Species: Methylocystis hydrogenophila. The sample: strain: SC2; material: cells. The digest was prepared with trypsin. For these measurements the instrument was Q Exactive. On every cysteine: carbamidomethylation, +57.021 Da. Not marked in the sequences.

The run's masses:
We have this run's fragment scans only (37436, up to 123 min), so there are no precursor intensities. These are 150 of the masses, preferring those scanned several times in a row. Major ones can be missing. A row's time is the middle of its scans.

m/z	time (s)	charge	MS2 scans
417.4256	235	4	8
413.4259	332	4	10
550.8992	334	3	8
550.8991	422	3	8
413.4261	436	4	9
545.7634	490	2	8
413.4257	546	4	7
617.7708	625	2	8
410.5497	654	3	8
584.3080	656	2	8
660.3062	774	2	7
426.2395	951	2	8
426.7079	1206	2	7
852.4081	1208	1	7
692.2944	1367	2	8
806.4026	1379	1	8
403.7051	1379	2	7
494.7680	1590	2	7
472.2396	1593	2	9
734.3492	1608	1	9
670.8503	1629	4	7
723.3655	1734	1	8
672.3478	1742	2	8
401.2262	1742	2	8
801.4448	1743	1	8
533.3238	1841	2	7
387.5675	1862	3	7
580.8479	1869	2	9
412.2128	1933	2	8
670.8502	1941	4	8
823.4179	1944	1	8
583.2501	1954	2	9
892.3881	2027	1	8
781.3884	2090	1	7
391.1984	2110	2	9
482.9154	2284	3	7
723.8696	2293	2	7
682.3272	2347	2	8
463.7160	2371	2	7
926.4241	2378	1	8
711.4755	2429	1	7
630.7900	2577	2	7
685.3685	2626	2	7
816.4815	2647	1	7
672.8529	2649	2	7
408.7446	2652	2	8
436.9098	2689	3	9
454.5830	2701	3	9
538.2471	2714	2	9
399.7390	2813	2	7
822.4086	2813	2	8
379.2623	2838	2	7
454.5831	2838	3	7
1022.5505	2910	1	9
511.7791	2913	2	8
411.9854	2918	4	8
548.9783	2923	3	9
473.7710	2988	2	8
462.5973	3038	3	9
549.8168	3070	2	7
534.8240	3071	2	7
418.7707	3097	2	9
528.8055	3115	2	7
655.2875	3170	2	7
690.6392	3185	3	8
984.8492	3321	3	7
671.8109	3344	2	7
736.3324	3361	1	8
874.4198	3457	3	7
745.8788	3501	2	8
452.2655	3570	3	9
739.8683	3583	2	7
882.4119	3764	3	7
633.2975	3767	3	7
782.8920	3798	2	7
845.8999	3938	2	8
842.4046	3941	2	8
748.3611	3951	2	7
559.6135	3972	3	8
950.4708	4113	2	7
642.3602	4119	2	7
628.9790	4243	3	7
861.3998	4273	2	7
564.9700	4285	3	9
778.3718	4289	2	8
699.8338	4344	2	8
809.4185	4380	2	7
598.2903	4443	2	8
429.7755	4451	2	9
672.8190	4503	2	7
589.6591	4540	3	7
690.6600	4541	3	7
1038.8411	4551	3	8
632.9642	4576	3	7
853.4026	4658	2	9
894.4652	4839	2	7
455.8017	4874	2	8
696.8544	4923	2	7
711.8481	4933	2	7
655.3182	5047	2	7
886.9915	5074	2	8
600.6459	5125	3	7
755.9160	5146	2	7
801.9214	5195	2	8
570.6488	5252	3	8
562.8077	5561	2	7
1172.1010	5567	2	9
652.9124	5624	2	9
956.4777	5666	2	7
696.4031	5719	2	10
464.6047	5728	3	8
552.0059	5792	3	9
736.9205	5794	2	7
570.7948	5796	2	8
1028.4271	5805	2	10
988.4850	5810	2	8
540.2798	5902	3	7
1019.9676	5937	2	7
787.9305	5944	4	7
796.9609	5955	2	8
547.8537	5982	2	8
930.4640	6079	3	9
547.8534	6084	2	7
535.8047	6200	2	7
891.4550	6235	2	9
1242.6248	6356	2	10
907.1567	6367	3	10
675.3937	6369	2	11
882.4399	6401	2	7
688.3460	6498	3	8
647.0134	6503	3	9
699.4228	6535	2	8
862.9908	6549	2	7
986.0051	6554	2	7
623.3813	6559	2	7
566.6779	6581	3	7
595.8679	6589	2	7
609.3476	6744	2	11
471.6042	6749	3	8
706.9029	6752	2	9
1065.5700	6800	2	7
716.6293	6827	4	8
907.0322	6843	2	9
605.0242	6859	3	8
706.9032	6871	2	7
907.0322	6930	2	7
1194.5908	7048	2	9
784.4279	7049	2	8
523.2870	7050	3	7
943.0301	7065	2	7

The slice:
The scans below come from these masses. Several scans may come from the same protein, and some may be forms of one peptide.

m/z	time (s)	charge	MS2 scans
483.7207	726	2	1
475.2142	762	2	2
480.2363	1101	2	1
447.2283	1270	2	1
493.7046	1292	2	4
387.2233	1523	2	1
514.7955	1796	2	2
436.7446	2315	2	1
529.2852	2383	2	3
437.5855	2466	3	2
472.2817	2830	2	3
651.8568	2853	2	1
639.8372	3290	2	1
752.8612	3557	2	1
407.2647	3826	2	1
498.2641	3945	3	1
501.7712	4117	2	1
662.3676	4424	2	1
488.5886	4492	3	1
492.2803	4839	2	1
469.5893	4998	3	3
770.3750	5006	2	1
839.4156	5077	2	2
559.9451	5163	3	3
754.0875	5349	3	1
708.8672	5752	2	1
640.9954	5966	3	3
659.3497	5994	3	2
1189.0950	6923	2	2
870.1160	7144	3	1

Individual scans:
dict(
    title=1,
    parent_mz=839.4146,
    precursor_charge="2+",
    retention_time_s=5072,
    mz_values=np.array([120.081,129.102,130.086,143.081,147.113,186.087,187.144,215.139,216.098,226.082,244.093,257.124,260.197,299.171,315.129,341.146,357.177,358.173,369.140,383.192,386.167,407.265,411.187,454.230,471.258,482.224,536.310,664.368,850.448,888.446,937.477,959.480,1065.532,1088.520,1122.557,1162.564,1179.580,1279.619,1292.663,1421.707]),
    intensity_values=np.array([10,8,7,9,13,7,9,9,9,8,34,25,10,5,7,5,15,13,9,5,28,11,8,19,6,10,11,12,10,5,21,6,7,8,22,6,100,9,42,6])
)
Leading candidate: AANELGGQSWQEFLK (prob. 99%)
Source protein: Uncharacterized protein (F7D13_05780, A0ABX6EHZ2, Methylocystis rosea)
Fragment ions: 120.08: F immonium | 129.10: y(1)-H2O | 130.09: y(1)-NH3 | 143.08: b(2) | 147.11: y(1) | 186.09: int AN | 216.10: int QS | 226.08: int NE-H2O | 244.09: int NE | 257.12: b(3) | 260.20: y(2) | 315.13: int ANE | 357.18: int NEL | 358.17: a(4) | 369.14: b(4)-NH3 | 386.17: b(4) | 407.27: y(3) | 482.22: b(5)-NH3 | 536.31: y(4) | 664.37: y(5) | 850.45: y(6) | 937.48: y(7) | 1065.53: y(8) | 1122.56: y(9) | 1179.58: y(10) | 1292.66: y(11) | 1421.71: y(12)

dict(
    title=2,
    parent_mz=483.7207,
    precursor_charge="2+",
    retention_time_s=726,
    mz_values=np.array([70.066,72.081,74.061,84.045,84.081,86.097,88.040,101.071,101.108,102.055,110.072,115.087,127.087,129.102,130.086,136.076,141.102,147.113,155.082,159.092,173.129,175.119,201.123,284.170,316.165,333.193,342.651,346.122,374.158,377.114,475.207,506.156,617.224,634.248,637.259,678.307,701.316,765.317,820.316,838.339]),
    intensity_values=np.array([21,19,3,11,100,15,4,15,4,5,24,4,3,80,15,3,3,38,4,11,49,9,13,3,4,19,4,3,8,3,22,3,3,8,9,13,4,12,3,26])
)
Leading candidate: KCSEEWK (prob. 95%)
Source protein: Uncharacterized protein (F7D13_05780, A0ABX6EHZ2, Methylocystis rosea)
Fragment ions: 84.05: E-H2O immonium | 84.08: K-NH3 immonium | 101.11: a(1) | 102.06: E immonium | 129.10: y(1)-H2O | 130.09: y(1)-NH3 | 147.11: y(1) | 159.09: W immonium | 316.17: y(2)-NH3 | 333.19: y(2) | 346.12: int SEE | 377.11: int CSE | 475.21: p-NH3++ | 506.16: int CSEE | 617.22: b(5)-NH3 | 634.25: b(5) | 678.31: y(5) | 838.34: y(6)

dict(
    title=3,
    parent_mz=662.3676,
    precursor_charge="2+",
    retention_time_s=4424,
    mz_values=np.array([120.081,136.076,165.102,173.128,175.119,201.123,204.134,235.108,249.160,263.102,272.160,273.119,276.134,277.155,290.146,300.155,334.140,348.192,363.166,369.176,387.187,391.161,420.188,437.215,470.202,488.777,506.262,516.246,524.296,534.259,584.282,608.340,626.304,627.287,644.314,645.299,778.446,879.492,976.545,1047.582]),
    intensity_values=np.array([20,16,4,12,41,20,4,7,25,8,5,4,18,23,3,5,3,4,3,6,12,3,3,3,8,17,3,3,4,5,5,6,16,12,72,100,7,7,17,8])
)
Leading candidate: LYAPTGIGALYGK (prob. 99%)
Source protein: Cysteine desulfurase (EHO51_06795, A0A3G8M3C7, Methylocystis rosea)
Fragment ions: 136.08: Y immonium | 204.13: y(2) | 249.16: a(2) | 272.16: int TGI | 277.16: b(2) | 348.19: b(3) | 488.78: y(10)++ | 524.30: y(11)++ | 608.34: y(6) | 778.45: y(8) | 879.49: y(9) | 976.55: y(10) | 1047.58: y(11)

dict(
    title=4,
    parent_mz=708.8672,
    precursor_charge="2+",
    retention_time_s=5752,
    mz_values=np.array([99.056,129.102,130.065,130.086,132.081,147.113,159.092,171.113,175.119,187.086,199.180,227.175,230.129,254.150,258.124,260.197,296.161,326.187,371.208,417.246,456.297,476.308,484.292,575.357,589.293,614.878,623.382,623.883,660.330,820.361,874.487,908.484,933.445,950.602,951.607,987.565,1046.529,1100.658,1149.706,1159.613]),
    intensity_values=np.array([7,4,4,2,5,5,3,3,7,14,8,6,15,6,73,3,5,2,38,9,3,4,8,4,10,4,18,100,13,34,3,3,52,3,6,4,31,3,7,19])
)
Leading candidate: AWLILCAGDLER (prob. 50%); alternatively AWLLLCAGDLER (prob. 50%)
These differ only by I and L, which have the same mass.
Source protein: Transcriptional regulator (F7D13_11610, A0ABX6EIP0, Methylocystis rosea)
Fragment ions (first sequence): 159.09: W immonium | 175.12: y(1) | 199.18: int LI-CO | 227.18: int LI | 230.13: a(2) | 258.12: b(2) | 371.21: b(3) | 417.25: y(3) | 456.30: a(4) | 484.29: b(4) | 589.29: y(5) | 660.33: y(6) | 820.36: y(7) | 933.45: y(8) | 1046.53: y(9) | 1159.61: y(10)

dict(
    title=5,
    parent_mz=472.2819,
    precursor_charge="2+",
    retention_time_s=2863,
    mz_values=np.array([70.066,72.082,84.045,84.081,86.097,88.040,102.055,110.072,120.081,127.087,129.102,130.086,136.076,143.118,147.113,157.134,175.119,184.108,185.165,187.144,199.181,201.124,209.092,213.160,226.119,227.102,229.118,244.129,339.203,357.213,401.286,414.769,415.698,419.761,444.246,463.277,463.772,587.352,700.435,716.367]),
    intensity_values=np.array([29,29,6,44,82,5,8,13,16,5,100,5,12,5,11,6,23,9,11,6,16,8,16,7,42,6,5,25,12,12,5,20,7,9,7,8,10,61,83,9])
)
Leading candidate: DKLDALIR (prob. 80%)
Fragment ions: 84.08: K-NH3 immonium | 86.10: L/I immonium | 88.04: a(1) | 175.12: y(1) | 201.12: int LD-CO | 226.12: b(2)-H2O | 227.10: b(2)-NH3 | 229.12: int LD | 244.13: b(2) | 339.20: b(3)-H2O | 357.21: b(3) | 401.29: y(3) | 414.77: y(7)++ | 463.28: p-H2O++ | 463.77: p-NH3++ | 587.35: y(5) | 700.44: y(6)

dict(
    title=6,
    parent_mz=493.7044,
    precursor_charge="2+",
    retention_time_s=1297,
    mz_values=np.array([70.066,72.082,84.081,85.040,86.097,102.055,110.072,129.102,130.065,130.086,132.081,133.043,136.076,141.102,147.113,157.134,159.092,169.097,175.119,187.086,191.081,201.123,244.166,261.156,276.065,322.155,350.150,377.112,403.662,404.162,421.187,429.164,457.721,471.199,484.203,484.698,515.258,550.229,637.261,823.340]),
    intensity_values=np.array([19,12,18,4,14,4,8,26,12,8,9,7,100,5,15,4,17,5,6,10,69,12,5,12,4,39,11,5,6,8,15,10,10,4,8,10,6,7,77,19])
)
Leading candidate: YWSECNK (prob. 99%)
Source protein: Uncharacterized protein (F7D13_05780, A0ABX6EHZ2, Methylocystis rosea)
Fragment ions: 84.08: K-NH3 immonium | 102.06: E immonium | 129.10: y(1)-H2O | 130.09: y(1)-NH3 | 133.04: C(cam) immonium | 136.08: Y immonium | 147.11: y(1) | 159.09: W immonium | 261.16: y(2) | 322.16: a(2) | 350.15: b(2) | 377.11: int SEC | 403.66: y(6)-NH3++ | 404.16: y(3)-NH3 | 421.19: y(3) | 484.70: p-H2O++ | 550.23: y(4) | 637.26: y(5) | 823.34: y(6)

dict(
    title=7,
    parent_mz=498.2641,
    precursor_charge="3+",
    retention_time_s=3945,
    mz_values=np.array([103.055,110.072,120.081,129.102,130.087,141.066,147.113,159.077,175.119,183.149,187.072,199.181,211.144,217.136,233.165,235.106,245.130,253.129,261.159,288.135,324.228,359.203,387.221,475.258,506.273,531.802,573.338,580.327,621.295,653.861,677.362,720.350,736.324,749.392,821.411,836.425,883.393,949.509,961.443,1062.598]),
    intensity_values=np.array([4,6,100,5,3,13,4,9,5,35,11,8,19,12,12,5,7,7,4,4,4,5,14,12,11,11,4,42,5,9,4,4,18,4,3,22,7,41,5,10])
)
Leading candidate: ADFPILSERPYGK (prob. 99%)
Source protein: Cysteine desulfurase (EHO51_06795, A0A3G8M3C7, Methylocystis rosea)
Fragment ions: 120.08: F immonium | 129.10: y(1)-H2O | 130.09: y(1)-NH3 | 147.11: y(1) | 159.08: a(2) | 183.15: int PI-CO | 187.07: b(2) | 211.14: int PI | 245.13: int FP | 324.23: int PIL | 387.22: y(10)+++ | 475.26: y(8)++ | 531.80: y(9)++ | 580.33: y(10)++ | 653.86: y(11)++ | 749.39: y(6) | 836.43: y(7) | 949.51: y(8) | 1062.60: y(9)

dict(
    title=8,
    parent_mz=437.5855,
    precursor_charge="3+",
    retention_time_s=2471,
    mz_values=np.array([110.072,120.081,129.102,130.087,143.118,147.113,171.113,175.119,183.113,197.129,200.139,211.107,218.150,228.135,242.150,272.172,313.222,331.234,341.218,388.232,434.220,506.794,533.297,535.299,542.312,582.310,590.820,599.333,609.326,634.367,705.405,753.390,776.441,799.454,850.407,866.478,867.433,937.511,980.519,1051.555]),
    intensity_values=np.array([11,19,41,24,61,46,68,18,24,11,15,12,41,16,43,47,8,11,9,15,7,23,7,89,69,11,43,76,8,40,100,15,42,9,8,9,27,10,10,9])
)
Leading candidate: none found
A peptide near this m/z would explain some peaks: VAAVFVNR, charge 2, m/z 438.26; its peaks: 171.11: b(2) | 175.12: y(1) | 242.15: b(3) | 341.22: b(4) | 388.23: y(3) | 535.30: y(4) | 634.37: y(5) | 705.41: y(6) | 776.44: y(7)

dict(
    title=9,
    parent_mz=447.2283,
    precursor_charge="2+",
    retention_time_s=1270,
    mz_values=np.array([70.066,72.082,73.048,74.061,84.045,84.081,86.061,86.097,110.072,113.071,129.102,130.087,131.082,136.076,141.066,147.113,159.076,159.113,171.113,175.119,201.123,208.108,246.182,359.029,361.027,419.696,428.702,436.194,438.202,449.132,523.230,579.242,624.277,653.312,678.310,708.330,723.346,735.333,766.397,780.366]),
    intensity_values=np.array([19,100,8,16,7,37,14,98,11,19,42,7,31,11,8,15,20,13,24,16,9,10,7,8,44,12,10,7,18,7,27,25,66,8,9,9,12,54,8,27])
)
Leading candidate: LGVTSTCR (prob. 99%)
Source protein: Cysteine desulfurase (EHO51_06795, A0A3G8M3C7, Methylocystis rosea)
Fragment ions: 72.08: V immonium | 74.06: T immonium | 86.10: L/I immonium | 171.11: b(2) | 175.12: y(1) | 201.12: int VT | 436.19: y(3) | 523.23: y(4) | 624.28: y(5) | 723.35: y(6) | 780.37: y(7)

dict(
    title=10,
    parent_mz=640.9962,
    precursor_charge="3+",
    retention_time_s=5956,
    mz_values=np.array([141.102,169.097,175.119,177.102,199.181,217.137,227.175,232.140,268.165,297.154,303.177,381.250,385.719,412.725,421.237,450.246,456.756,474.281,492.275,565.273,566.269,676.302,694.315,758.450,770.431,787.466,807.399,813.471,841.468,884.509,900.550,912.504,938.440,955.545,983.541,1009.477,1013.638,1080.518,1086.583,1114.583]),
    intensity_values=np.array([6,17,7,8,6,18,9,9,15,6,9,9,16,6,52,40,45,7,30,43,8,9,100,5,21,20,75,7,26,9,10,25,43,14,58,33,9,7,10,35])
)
Leading candidate: GFLRPAQAAAMIEDFAGR (prob. 99%)
Source protein: Transcriptional regulator (F7D13_11610, A0ABX6EIP0, Methylocystis rosea)
Fragment ions: 141.10: int PA-CO | 169.10: int PA | 175.12: y(1) | 177.10: a(2) | 232.14: y(2) | 297.15: int PAQ | 303.18: y(3) | 385.72: b(7)++ | 412.73: b(8)-NH3++ | 421.24: b(8)++ | 450.25: y(4) | 456.76: b(9)++ | 474.28: b(4) | 492.28: b(10)++ | 565.27: y(5) | 676.30: y(6)-H2O | 694.32: y(6) | 770.43: b(7) | 807.40: y(7) | 813.47: a(8) | 841.47: b(8) | 884.51: a(9) | 912.50: b(9) | 938.44: y(8) | 955.55: a(10) | 983.54: b(10) | 1009.48: y(9) | 1080.52: y(10) | 1086.58: a(11) | 1114.58: b(11)

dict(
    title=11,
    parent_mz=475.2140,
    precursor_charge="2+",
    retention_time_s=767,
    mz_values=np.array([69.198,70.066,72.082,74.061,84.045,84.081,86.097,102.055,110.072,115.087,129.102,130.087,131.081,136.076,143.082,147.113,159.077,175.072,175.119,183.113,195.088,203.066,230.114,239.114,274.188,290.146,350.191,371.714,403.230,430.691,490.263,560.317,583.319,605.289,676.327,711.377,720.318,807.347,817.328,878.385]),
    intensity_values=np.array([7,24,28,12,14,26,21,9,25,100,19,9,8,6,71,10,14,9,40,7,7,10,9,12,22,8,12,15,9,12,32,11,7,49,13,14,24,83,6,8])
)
Leading candidate: AASDDSIDR (prob. 99%)
Source protein: Transcriptional regulator (F7D13_11610, A0ABX6EIP0, Methylocystis rosea)
Fragment ions: 86.10: L/I immonium | 115.09: a(2) | 131.08: int AS-CO | 143.08: b(2) | 159.08: int AS | 175.07: int SD-CO | 175.12: y(1) | 203.07: int SD | 230.11: b(3) | 290.15: y(2) | 403.23: y(3) | 430.69: y(8)-H2O++ | 490.26: y(4) | 605.29: y(5) | 720.32: y(6) | 807.35: y(7) | 878.39: y(8)

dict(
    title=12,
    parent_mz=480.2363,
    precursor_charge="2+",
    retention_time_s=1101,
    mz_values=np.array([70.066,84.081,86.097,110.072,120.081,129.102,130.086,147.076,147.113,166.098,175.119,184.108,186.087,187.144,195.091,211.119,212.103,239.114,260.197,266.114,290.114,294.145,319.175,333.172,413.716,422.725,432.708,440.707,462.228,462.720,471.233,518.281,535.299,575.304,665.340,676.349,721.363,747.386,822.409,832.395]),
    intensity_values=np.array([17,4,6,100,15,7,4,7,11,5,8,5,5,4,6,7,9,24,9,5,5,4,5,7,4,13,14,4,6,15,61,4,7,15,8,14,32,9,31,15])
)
Leading candidate: HTGEGGVFR (prob. 95%)
Source protein: Uncharacterized protein (F7D13_11670, A0ABX6EIM1, Methylocystis rosea)
Fragment ions: 110.07: H immonium | 120.08: F immonium | 175.12: y(1) | 211.12: a(2) | 239.11: b(2) | 471.23: p-H2O++ | 535.30: y(5) | 721.36: y(7) | 822.41: y(8)
Apparently also in the isolation window: NPATGEEIK, charge 2, m/z 479.74; its peaks: 147.11: y(1) | 212.10: b(2) | 260.20: y(2) | 518.28: y(4) | 575.30: y(5) | 676.35: y(6) | 747.39: y(7)

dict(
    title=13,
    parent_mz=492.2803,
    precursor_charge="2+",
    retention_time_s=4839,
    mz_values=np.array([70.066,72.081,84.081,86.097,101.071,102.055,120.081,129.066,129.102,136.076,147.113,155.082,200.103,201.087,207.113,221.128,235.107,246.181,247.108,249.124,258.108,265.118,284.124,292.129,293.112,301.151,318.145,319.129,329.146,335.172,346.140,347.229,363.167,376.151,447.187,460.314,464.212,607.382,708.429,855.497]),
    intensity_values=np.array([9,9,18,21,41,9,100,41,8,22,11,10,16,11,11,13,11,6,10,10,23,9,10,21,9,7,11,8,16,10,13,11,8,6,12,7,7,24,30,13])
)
Leading candidate: GAFTFLTVK (prob. 99%)
Source protein: Cyclic nucleotide-binding domain-containing protein (F7D13_02295, A0ABX6EDK9, Methylocystis rosea)
Fragment ions: 72.08: V immonium | 84.08: K-NH3 immonium | 86.10: L/I immonium | 101.07: a(2) | 120.08: F immonium | 129.07: b(2) | 129.10: y(1)-H2O | 147.11: y(1) | 221.13: int FT-CO | 246.18: y(2) | 249.12: int FT | 347.23: y(3) | 460.31: y(4) | 607.38: y(5) | 708.43: y(6) | 855.50: y(7)

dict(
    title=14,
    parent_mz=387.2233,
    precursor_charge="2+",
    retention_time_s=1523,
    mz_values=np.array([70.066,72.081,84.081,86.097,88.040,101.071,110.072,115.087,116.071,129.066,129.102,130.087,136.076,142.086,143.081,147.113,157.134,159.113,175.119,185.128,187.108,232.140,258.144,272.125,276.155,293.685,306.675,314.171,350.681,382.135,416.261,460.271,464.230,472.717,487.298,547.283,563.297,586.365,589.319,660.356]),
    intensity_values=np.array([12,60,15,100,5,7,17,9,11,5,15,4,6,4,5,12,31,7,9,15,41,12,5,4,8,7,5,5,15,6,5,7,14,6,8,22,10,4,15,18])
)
Leading candidate: LAEALEK (prob. 95%)
Source protein: Cysteine desulfurase (EHO51_06795, A0A3G8M3C7, Methylocystis rosea)
Fragment ions: 84.08: K-NH3 immonium | 86.10: L/I immonium | 129.10: y(1)-H2O | 130.09: y(1)-NH3 | 147.11: y(1) | 157.13: a(2) | 185.13: b(2) | 258.14: y(2)-H2O | 272.13: int AEA | 276.16: y(2) | 314.17: b(3) | 589.32: y(5) | 660.36: y(6)

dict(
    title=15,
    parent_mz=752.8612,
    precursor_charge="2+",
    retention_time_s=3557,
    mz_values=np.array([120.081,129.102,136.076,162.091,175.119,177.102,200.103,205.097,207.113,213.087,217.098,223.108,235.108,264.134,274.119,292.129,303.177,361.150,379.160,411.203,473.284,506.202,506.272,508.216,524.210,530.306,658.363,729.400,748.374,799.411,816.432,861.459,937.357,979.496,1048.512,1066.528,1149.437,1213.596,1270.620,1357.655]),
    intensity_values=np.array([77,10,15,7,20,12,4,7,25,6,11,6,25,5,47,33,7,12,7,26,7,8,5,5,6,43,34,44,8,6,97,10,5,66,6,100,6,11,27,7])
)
Leading candidate: FSGFSYSAQGGLQR (prob. 99%)
Source protein: Transcriptional regulator (F7D13_11610, A0ABX6EIP0, Methylocystis rosea)
Fragment ions: 120.08: F immonium | 136.08: Y immonium | 175.12: y(1) | 177.10: int GF-CO | 200.10: int AQ | 205.10: int GF | 207.11: a(2) | 217.10: b(2)-H2O | 235.11: b(2) | 264.13: a(3) | 274.12: b(3)-H2O | 292.13: b(3) | 303.18: y(2) | 379.16: int SGFS | 473.28: y(4) | 508.22: b(5)-H2O | 530.31: y(5) | 658.36: y(6) | 729.40: y(7) | 799.41: y(8)-NH3 | 816.43: y(8) | 979.50: y(9) | 1048.51: y(10)-H2O | 1066.53: y(10) | 1213.60: y(11) | 1270.62: y(12) | 1357.66: y(13)
Apparently also in the isolation window: YRDDGSENPDFVLNQPAYR, charge 3, m/z 752.68; its peaks: 506.27: y(4) | 748.37: y(6) | 861.46: y(7) | 1149.44: b(10)

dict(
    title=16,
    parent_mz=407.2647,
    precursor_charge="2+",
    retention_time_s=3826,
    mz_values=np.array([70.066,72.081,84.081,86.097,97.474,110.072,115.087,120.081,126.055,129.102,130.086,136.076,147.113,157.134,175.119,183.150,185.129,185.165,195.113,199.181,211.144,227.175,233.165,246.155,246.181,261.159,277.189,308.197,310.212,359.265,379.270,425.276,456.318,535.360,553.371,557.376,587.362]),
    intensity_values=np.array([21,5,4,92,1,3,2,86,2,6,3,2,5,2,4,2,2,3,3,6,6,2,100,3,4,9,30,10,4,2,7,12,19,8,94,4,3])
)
Leading candidate: FIPPLVK (prob. 85%)
Source protein: Cyclic nucleotide-binding domain-containing protein (F7D13_02295, A0ABX6EDK9, Methylocystis rosea)
Fragment ions: 70.07: P immonium | 72.08: V immonium | 84.08: K-NH3 immonium | 86.10: L/I immonium | 120.08: F immonium | 129.10: y(1)-H2O | 130.09: y(1)-NH3 | 147.11: y(1) | 183.15: int IP-CO | 195.11: int PP | 211.14: int IP | 233.17: a(2) | 246.18: y(2) | 261.16: b(2) | 277.19: y(5)++ | 308.20: int IPP | 310.21: int PLV | 359.27: y(3) | 456.32: y(4) | 553.37: y(5)

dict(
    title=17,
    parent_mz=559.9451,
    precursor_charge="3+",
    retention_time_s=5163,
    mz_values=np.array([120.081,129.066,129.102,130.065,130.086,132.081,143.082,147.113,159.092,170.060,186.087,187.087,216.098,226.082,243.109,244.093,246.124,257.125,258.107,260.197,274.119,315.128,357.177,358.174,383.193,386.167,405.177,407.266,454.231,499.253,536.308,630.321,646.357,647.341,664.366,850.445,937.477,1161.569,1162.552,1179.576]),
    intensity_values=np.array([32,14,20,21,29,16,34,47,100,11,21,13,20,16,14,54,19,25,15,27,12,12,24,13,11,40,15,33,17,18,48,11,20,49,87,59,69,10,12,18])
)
The same neutral mass as scan 1, in a different charge state, but 2 min later. Recurring here: scan 1's y(1), y(2), y(3), y(4), y(5), y(6), y(7) and y(10).
Leading candidate: AANELGGQSWQEFLK (prob. 99%)
Source protein: Uncharacterized protein (F7D13_05780, A0ABX6EHZ2, Methylocystis rosea)
Fragment ions: 120.08: F immonium | 129.10: y(1)-H2O | 130.09: y(1)-NH3 | 143.08: b(2) | 147.11: y(1) | 159.09: W immonium | 186.09: int AN | 216.10: int QS | 226.08: int NE-H2O | 243.11: int GGQ | 244.09: int NE | 246.12: int SW-CO | 257.13: b(3) | 258.11: int QE | 260.20: y(2) | 274.12: int SW | 315.13: int ANE | 357.18: int NEL | 358.17: a(4) | 386.17: b(4) | 405.18: int QEF | 407.27: y(3) | 499.25: b(5) | 536.31: y(4) | 646.36: y(5)-H2O | 647.34: y(5)-NH3 | 664.37: y(5) | 850.45: y(6) | 937.48: y(7) | 1161.57: y(10)-H2O | 1162.55: y(10)-NH3 | 1179.58: y(10)

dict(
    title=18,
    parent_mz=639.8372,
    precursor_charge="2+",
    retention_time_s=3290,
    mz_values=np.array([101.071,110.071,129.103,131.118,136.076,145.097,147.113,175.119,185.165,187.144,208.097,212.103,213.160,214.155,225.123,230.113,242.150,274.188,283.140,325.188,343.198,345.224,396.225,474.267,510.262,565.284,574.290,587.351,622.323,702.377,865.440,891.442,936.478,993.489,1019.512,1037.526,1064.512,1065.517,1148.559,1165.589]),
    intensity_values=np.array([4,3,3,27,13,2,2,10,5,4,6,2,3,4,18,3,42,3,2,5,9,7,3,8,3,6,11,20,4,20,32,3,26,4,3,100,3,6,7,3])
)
Leading candidate: IQTAYDIEAVR (prob. 99%)
Source protein: Cysteine desulfurase (EHO51_06795, A0A3G8M3C7, Methylocystis rosea)
Fragment ions: 101.07: Q immonium | 136.08: Y immonium | 175.12: y(1) | 212.10: int QT-H2O | 214.16: a(2) | 225.12: b(2)-NH3 | 230.11: int QT | 242.15: b(2) | 274.19: y(2) | 325.19: b(3)-H2O | 343.20: b(3) | 345.22: y(3) | 396.23: b(4)-H2O | 474.27: y(4) | 510.26: y(9)-H2O++ | 574.29: y(10)-H2O++ | 587.35: y(5) | 702.38: y(6) | 865.44: y(7) | 936.48: y(8) | 1019.51: y(9)-H2O | 1037.53: y(9) | 1148.56: y(10)-NH3 | 1165.59: y(10)

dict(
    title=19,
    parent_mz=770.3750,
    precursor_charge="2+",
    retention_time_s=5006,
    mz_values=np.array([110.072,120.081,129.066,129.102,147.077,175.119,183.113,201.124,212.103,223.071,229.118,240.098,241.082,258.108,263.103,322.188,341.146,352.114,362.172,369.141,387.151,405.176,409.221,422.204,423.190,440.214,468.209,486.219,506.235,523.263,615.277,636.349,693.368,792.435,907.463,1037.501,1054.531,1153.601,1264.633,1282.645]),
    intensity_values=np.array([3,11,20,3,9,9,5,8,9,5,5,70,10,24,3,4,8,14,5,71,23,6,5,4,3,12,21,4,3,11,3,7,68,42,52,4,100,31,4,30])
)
Leading candidate: EQEVFDVGLNSFR (prob. 99%)
Source protein: Uncharacterized protein (EHO51_01065, A0A3G8M0H8, Methylocystis rosea)
Fragment ions: 120.08: F immonium | 175.12: y(1) | 201.12: int EV-CO | 229.12: int EV | 240.10: b(2)-H2O | 241.08: b(2)-NH3 | 258.11: b(2) | 263.10: int FD | 322.19: y(2) | 362.17: int VFD | 369.14: b(3)-H2O | 387.15: b(3) | 409.22: y(3) | 468.21: b(4)-H2O | 486.22: b(4) | 506.24: y(4)-NH3 | 523.26: y(4) | 615.28: b(5)-H2O | 636.35: y(5) | 693.37: y(6) | 792.44: y(7) | 907.46: y(8) | 1037.50: y(9)-NH3 | 1054.53: y(9) | 1153.60: y(10) | 1264.63: y(11)-H2O | 1282.65: y(11)

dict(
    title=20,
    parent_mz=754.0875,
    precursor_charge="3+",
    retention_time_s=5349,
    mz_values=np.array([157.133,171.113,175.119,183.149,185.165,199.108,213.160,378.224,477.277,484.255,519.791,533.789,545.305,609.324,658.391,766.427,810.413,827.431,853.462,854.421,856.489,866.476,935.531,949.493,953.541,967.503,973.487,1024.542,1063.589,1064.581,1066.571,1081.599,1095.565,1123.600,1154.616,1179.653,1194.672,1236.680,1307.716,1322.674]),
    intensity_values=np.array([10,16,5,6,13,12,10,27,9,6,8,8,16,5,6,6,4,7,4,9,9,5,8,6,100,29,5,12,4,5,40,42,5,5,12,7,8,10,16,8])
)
Leading candidate: IVALTHMSNVLGAPTPIAEVAR (prob. 99%)
Source protein: Cysteine desulfurase (EHO51_06795, A0A3G8M3C7, Methylocystis rosea)
Fragment ions: 171.11: int VA | 175.12: y(1) | 185.17: a(2) | 199.11: int PT | 213.16: b(2) | 378.22: y(7)++ | 477.28: y(9)++ | 484.26: b(9)++ | 533.79: b(10)++ | 545.31: y(5) | 609.32: int PTPIAE | 658.39: y(6) | 766.43: b(7) | 853.46: b(8) | 856.49: y(8) | 935.53: y(9)-H2O | 949.49: b(9)-H2O | 953.54: y(9) | 967.50: b(9) | 1024.54: y(20)++ | 1063.59: y(11)-H2O | 1064.58: y(11)-NH3 | 1066.57: b(10) | 1081.60: y(11) | 1179.65: b(11) | 1236.68: b(12) | 1307.72: b(13)

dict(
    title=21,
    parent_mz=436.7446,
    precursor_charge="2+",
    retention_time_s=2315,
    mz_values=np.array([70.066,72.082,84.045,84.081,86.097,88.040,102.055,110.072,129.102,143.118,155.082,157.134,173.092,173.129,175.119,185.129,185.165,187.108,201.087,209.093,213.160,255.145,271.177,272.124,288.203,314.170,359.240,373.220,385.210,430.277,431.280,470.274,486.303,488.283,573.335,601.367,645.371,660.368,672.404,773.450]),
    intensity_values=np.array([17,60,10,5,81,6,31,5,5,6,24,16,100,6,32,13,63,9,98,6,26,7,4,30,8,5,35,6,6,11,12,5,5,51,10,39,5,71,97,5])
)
Leading candidate: AEALEAIR (prob. 99%)
Source protein: Transcriptional regulator (F7D13_11610, A0ABX6EIP0, Methylocystis rosea)
Fragment ions: 84.05: E-H2O immonium | 86.10: L/I immonium | 102.06: E immonium | 157.13: int AL-CO | 173.09: a(2) | 175.12: y(1) | 185.13: int AL | 201.09: b(2) | 271.18: y(2)-NH3 | 272.12: b(3) | 288.20: y(2) | 314.17: int EAL | 359.24: y(3) | 385.21: b(4) | 470.27: y(4)-H2O | 488.28: y(4) | 601.37: y(5) | 672.40: y(6)
Apparently also in the isolation window: VLSSLTPR, charge 2, m/z 436.76; its peaks: 213.16: b(2) | 373.22: y(3) | 486.30: y(4) | 573.34: y(5) | 660.37: y(6) | 773.45: y(7)

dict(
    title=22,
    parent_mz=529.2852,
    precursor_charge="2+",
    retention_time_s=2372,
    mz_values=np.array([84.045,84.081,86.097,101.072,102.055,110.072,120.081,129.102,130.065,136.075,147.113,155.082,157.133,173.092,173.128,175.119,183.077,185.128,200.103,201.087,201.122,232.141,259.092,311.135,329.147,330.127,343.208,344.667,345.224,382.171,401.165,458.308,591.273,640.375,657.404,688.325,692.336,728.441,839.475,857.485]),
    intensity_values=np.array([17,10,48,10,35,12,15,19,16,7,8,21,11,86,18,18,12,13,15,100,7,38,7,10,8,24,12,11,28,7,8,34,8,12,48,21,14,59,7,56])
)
Leading candidate: AEEAQALIGR (prob. 99%)
Source protein: Transcriptional regulator (F7D13_11610, A0ABX6EIP0, Methylocystis rosea)
Fragment ions: 84.05: E-H2O immonium | 86.10: L/I immonium | 101.07: Q immonium | 102.06: E immonium | 157.13: int AL-CO | 173.09: a(2) | 175.12: y(1) | 183.08: b(2)-H2O | 185.13: int AL | 200.10: int AQ | 201.09: b(2) | 232.14: y(2) | 259.09: int EE | 311.14: int EAQ-H2O | 329.15: int EAQ | 330.13: b(3) | 345.22: y(3) | 401.17: b(4) | 458.31: y(4) | 640.38: y(6)-NH3 | 657.40: y(6) | 728.44: y(7) | 839.48: y(8)-H2O | 857.49: y(8)

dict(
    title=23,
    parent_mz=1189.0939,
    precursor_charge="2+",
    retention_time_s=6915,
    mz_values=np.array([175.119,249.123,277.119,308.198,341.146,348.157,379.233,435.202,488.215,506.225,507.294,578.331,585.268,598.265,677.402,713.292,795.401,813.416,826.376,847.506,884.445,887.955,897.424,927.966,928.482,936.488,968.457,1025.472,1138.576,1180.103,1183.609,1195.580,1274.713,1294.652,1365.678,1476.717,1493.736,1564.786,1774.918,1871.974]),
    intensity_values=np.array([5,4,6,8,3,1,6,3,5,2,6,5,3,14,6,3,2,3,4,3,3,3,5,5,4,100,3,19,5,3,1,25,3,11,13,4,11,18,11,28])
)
Leading candidate: FEAGTPPIAQAVGLGAALDYMER (prob. 99%)
Source protein: Cysteine desulfurase (EHO51_06795, A0A3G8M3C7, Methylocystis rosea)
Fragment ions: 175.12: y(1) | 249.12: a(2) | 277.12: b(2) | 308.20: int PPI | 348.16: b(3) | 379.23: int PPIA | 435.20: y(3) | 488.22: b(5)-H2O | 506.23: b(5) | 507.29: int PPIAQ | 578.33: int PPIAQA | 585.27: b(6)-H2O | 598.27: y(4) | 713.29: y(5) | 795.40: b(8)-H2O | 813.42: b(8) | 826.38: y(6) | 884.45: b(9) | 887.96: y(17)++ | 897.42: y(7) | 927.97: y(18)-NH3++ | 936.49: y(18)++ | 968.46: y(8) | 1025.47: y(9) | 1180.10: p-H2O++ | 1195.58: y(11) | 1294.65: y(12) | 1365.68: y(13) | 1476.72: y(14)-NH3 | 1493.74: y(14) | 1564.79: y(15) | 1774.92: y(17) | 1871.97: y(18)

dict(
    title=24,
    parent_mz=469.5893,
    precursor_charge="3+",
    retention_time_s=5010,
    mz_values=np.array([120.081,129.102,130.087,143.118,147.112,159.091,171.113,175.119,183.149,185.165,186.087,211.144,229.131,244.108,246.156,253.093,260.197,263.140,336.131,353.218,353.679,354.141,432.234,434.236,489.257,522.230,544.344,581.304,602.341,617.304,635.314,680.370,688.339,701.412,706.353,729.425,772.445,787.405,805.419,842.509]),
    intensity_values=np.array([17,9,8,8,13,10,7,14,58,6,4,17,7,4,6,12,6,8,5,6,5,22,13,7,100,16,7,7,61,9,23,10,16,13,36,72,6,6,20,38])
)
Leading candidate: DHTPALAVLGWAR (prob. 99%)
Source protein: Transcriptional regulator (F7D13_11610, A0ABX6EIP0, Methylocystis rosea)
Fragment ions: 143.12: int AV-CO | 159.09: W immonium | 171.11: int AV | 175.12: y(1) | 229.13: y(2)-NH3 | 244.11: int GW | 246.16: y(2) | 253.09: b(2) | 336.13: b(3)-H2O | 353.22: int PALA | 353.68: b(7)++ | 354.14: b(3) | 432.23: y(3) | 489.26: y(4) | 522.23: b(5) | 581.30: b(11)++ | 602.34: y(5) | 617.30: b(6)-H2O | 635.31: b(6) | 688.34: b(7)-H2O | 701.41: y(6) | 706.35: b(7) | 772.45: y(7) | 787.41: b(8)-H2O | 805.42: b(8)

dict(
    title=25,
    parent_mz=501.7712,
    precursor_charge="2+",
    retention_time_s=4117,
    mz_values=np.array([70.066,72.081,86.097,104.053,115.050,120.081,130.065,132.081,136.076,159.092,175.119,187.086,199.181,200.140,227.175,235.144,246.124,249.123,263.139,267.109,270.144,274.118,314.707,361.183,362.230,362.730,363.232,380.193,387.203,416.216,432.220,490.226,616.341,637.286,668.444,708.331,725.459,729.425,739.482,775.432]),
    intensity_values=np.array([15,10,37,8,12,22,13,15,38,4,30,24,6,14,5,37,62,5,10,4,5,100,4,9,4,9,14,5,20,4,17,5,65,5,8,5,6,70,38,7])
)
Leading candidate: SWLLAAADR (prob. 98%)
Source protein: Transcriptional regulator (F7D13_11610, A0ABX6EIP0, Methylocystis rosea)
Fragment ions: 86.10: L/I immonium | 159.09: W immonium | 175.12: y(1) | 199.18: int LL-CO | 227.18: int LL | 246.12: a(2) | 274.12: b(2) | 361.18: y(3) | 387.20: b(3) | 432.22: y(4) | 616.34: y(6) | 729.43: y(7)

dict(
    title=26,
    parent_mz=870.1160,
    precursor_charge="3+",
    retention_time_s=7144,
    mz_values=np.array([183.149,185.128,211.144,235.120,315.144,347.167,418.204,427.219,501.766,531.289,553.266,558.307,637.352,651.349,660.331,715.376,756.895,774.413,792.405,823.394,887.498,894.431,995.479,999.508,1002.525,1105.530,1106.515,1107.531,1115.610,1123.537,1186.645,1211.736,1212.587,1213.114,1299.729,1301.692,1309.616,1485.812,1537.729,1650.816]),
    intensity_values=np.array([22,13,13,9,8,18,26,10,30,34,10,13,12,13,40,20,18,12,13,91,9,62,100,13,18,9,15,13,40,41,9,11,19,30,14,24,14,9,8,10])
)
Leading candidate: LAPLSEPHILDLWQTAYELAGDR (prob. 99%)
Source protein: Transcriptional regulator (F7D13_11610, A0ABX6EIP0, Methylocystis rosea)
Fragment ions: 183.15: int PL-CO | 185.13: b(2) | 211.14: int PL | 235.12: int PH | 315.14: int WQ | 347.17: y(3) | 418.20: y(4) | 427.22: int PLSE | 531.29: y(5) | 553.27: y(10)-H2O++ | 660.33: y(6) | 823.39: y(7) | 894.43: y(8) | 995.48: y(9) | 999.51: y(17)++ | 1105.53: y(10)-H2O | 1106.52: y(10)-NH3 | 1123.54: y(10) | 1186.65: b(11) | 1299.73: b(12) | 1309.62: y(11) | 1485.81: b(13) | 1537.73: y(13) | 1650.82: y(14)

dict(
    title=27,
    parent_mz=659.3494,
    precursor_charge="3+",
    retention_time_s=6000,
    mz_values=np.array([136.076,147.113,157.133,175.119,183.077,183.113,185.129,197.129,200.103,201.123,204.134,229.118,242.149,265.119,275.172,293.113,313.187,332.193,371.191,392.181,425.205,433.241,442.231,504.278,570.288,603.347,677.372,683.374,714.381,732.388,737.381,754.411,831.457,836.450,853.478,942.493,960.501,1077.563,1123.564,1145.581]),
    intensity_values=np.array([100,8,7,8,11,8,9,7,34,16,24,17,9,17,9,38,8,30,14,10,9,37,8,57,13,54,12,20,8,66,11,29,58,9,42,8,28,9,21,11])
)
Leading candidate: unknown

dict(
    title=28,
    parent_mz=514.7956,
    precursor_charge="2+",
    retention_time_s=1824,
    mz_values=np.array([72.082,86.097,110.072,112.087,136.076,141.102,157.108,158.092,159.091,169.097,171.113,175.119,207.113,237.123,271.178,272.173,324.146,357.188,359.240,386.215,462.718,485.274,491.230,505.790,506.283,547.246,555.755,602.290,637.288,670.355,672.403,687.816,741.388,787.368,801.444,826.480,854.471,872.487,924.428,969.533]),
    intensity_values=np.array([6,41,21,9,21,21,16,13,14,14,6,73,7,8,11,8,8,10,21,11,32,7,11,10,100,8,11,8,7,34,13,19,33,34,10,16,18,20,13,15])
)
Against scan 21, this peptide measures about 156.10 Da heavier. The peaks in common include that scan's y(1), y(3) and y(6). Shifted by that mass: that scan's b(2) to 357.19 (b(3) here).
Leading candidate: RAEALEAIR (prob. 99%)
Source protein: Transcriptional regulator (F7D13_11610, A0ABX6EIP0, Methylocystis rosea)
Fragment ions: 86.10: L/I immonium | 112.09: R-NH3 immonium | 157.11: y(1)-H2O | 158.09: y(1)-NH3 | 175.12: y(1) | 271.18: y(2)-NH3 | 357.19: b(3) | 359.24: y(3) | 505.79: p-H2O++ | 506.28: p-NH3++ | 670.36: b(6) | 672.40: y(6) | 741.39: b(7) | 801.44: y(7) | 826.48: a(8) | 854.47: b(8) | 872.49: y(8)
Apparently also in the isolation window: APTYWHGQTDNPR, charge 3, m/z 514.91; its peaks: 169.10: b(2) | 272.17: y(2) | 386.22: y(3) | 602.29: y(5) | 787.37: y(7) | 924.43: y(8)

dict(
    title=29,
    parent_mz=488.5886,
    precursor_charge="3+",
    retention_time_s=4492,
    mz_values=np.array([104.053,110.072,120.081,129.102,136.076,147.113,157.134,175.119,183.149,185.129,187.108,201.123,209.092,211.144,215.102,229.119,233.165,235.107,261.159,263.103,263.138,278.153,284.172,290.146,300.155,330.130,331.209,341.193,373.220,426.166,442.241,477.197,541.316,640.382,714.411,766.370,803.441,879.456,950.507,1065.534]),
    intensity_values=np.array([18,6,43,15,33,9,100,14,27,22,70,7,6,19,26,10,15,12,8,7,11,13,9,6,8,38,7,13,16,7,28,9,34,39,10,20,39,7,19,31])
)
Leading candidate: ALDVDFYVVTGHK (prob. 99%)
Source protein: Cysteine desulfurase (EHO51_06795, A0A3G8M3C7, Methylocystis rosea)
Fragment ions: 110.07: H immonium | 120.08: F immonium | 129.10: y(1)-H2O | 136.08: Y immonium | 147.11: y(1) | 157.13: a(2) | 185.13: b(2) | 187.11: int DV-CO | 201.12: int VT | 215.10: int DV | 229.12: int LD | 235.11: int DF-CO | 263.10: int DF | 263.14: int YV | 284.17: y(2) | 300.16: b(3) | 330.13: int DVD | 341.19: y(3) | 426.17: int DFY | 442.24: y(4) | 477.20: int DVDF | 640.38: y(6) | 803.44: y(7) | 950.51: y(8) | 1065.53: y(9)

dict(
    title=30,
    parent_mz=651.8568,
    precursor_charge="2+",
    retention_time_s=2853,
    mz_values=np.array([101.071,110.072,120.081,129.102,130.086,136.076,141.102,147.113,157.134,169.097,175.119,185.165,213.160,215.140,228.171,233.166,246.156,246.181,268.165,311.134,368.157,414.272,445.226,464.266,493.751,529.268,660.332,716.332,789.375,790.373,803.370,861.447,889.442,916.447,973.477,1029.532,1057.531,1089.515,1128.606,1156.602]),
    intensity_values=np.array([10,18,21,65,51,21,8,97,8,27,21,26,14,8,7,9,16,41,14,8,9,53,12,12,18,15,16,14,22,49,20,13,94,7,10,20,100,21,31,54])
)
Leading candidate: LFDREEVPAVK (prob. 99%)
Source protein: Uncharacterized protein (EHO51_01065, A0A3G8M0H8, Methylocystis rosea)
Fragment ions: 120.08: F immonium | 129.10: y(1)-H2O | 130.09: y(1)-NH3 | 141.10: int PA-CO | 147.11: y(1) | 169.10: int PA | 228.17: y(2)-H2O | 233.17: a(2) | 246.18: y(2) | 268.17: int VPA | 414.27: y(4) | 445.23: b(7)++ | 464.27: y(8)++ | 493.75: b(8)++ | 529.27: b(9)++ | 790.37: b(6) | 861.45: a(7) | 889.44: b(7) | 1029.53: a(9) | 1057.53: b(9) | 1128.61: a(10) | 1156.60: b(10)

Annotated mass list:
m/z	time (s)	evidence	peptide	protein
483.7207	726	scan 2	KCSEEWK	Uncharacterized protein (A0ABX6EHZ2)
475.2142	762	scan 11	AASDDSIDR	Transcriptional regulator (A0ABX6EIP0)
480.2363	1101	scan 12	HTGEGGVFR	Uncharacterized protein (A0ABX6EIM1)
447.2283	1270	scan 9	LGVTSTCR	Cysteine desulfurase (A0A3G8M3C7)
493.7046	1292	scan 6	YWSECNK	Uncharacterized protein (A0ABX6EHZ2)
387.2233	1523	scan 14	LAEALEK	Cysteine desulfurase (A0A3G8M3C7)
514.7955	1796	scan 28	RAEALEAIR	Transcriptional regulator (A0ABX6EIP0)
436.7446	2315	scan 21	AEALEAIR	Transcriptional regulator (A0ABX6EIP0)
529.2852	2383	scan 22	AEEAQALIGR	Transcriptional regulator (A0ABX6EIP0)
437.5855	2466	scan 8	no label	-
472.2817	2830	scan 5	DKLDALIR (uncertain)	-
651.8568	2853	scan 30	LFDREEVPAVK	Uncharacterized protein (A0A3G8M0H8)
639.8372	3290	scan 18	IQTAYDIEAVR	Cysteine desulfurase (A0A3G8M3C7)
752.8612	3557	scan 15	FSGFSYSAQGGLQR	Transcriptional regulator (A0ABX6EIP0)
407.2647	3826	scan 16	FIPPLVK	Cyclic nucleotide-binding domain-containing protein (A0ABX6EDK9)
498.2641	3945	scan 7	ADFPILSERPYGK	Cysteine desulfurase (A0A3G8M3C7)
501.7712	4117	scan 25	SWLLAAADR	Transcriptional regulator (A0ABX6EIP0)
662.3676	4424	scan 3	LYAPTGIGALYGK	Cysteine desulfurase (A0A3G8M3C7)
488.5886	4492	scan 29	ALDVDFYVVTGHK	Cysteine desulfurase (A0A3G8M3C7)
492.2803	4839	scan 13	GAFTFLTVK	Cyclic nucleotide-binding domain-containing protein (A0ABX6EDK9)
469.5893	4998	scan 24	DHTPALAVLGWAR	Transcriptional regulator (A0ABX6EIP0)
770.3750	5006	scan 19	EQEVFDVGLNSFR	Uncharacterized protein (A0A3G8M0H8)
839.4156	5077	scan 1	AANELGGQSWQEFLK	Uncharacterized protein (A0ABX6EHZ2)
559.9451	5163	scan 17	AANELGGQSWQEFLK	Uncharacterized protein (A0ABX6EHZ2)
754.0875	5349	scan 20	IVALTHMSNVLGAPTPIAEVAR	Cysteine desulfurase (A0A3G8M3C7)
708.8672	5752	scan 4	AWLILCAGDLER (I or L uncertain)	Transcriptional regulator (A0ABX6EIP0)
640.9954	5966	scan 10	GFLRPAQAAAMIEDFAGR	Transcriptional regulator (A0ABX6EIP0)
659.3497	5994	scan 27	no label	-
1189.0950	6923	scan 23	FEAGTPPIAQAVGLGAALDYMER	Cysteine desulfurase (A0A3G8M3C7)
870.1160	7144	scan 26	LAPLSEPHILDLWQTAYELAGDR	Transcriptional regulator (A0ABX6EIP0)

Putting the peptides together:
- Scans 1, 2, 6 and 17: 3 peptides of Uncharacterized protein (F7D13_05780, A0ABX6EHZ2, Methylocystis rosea). These scans cover residues 52-66, 137-143 and 161-167 of its 174 residues.
- Scans 3, 7, 9, 14, 18, 20, 23 and 29: 8 peptides of Cysteine desulfurase (EHO51_06795, A0A3G8M3C7, Methylocystis rosea). These scans cover residues 7-30, 175-196, 222-247, 281-303, 380-387 and 402-408 of its 414 residues.
- Scans 4, 10, 11, 15, 21, 22, 24, 25, 26 and 28: 10 peptides of Transcriptional regulator (F7D13_11610, A0ABX6EIP0, Methylocystis rosea). These scans cover residues 8-21, 61-69, 114-136, 176-193, 200-212, 244-252, 278-289, 355-364 and 388-396 of its 437 residues.
- Scans 13 and 16: 2 peptides of Cyclic nucleotide-binding domain-containing protein (F7D13_02295, A0ABX6EDK9, Methylocystis rosea). These scans cover residues 68-76 and 130-136 of its 154 residues.
- Scans 19 and 30: 2 peptides of Uncharacterized protein (EHO51_01065, A0A3G8M0H8, Methylocystis rosea). These scans cover residues 93-116 of its 152 residues.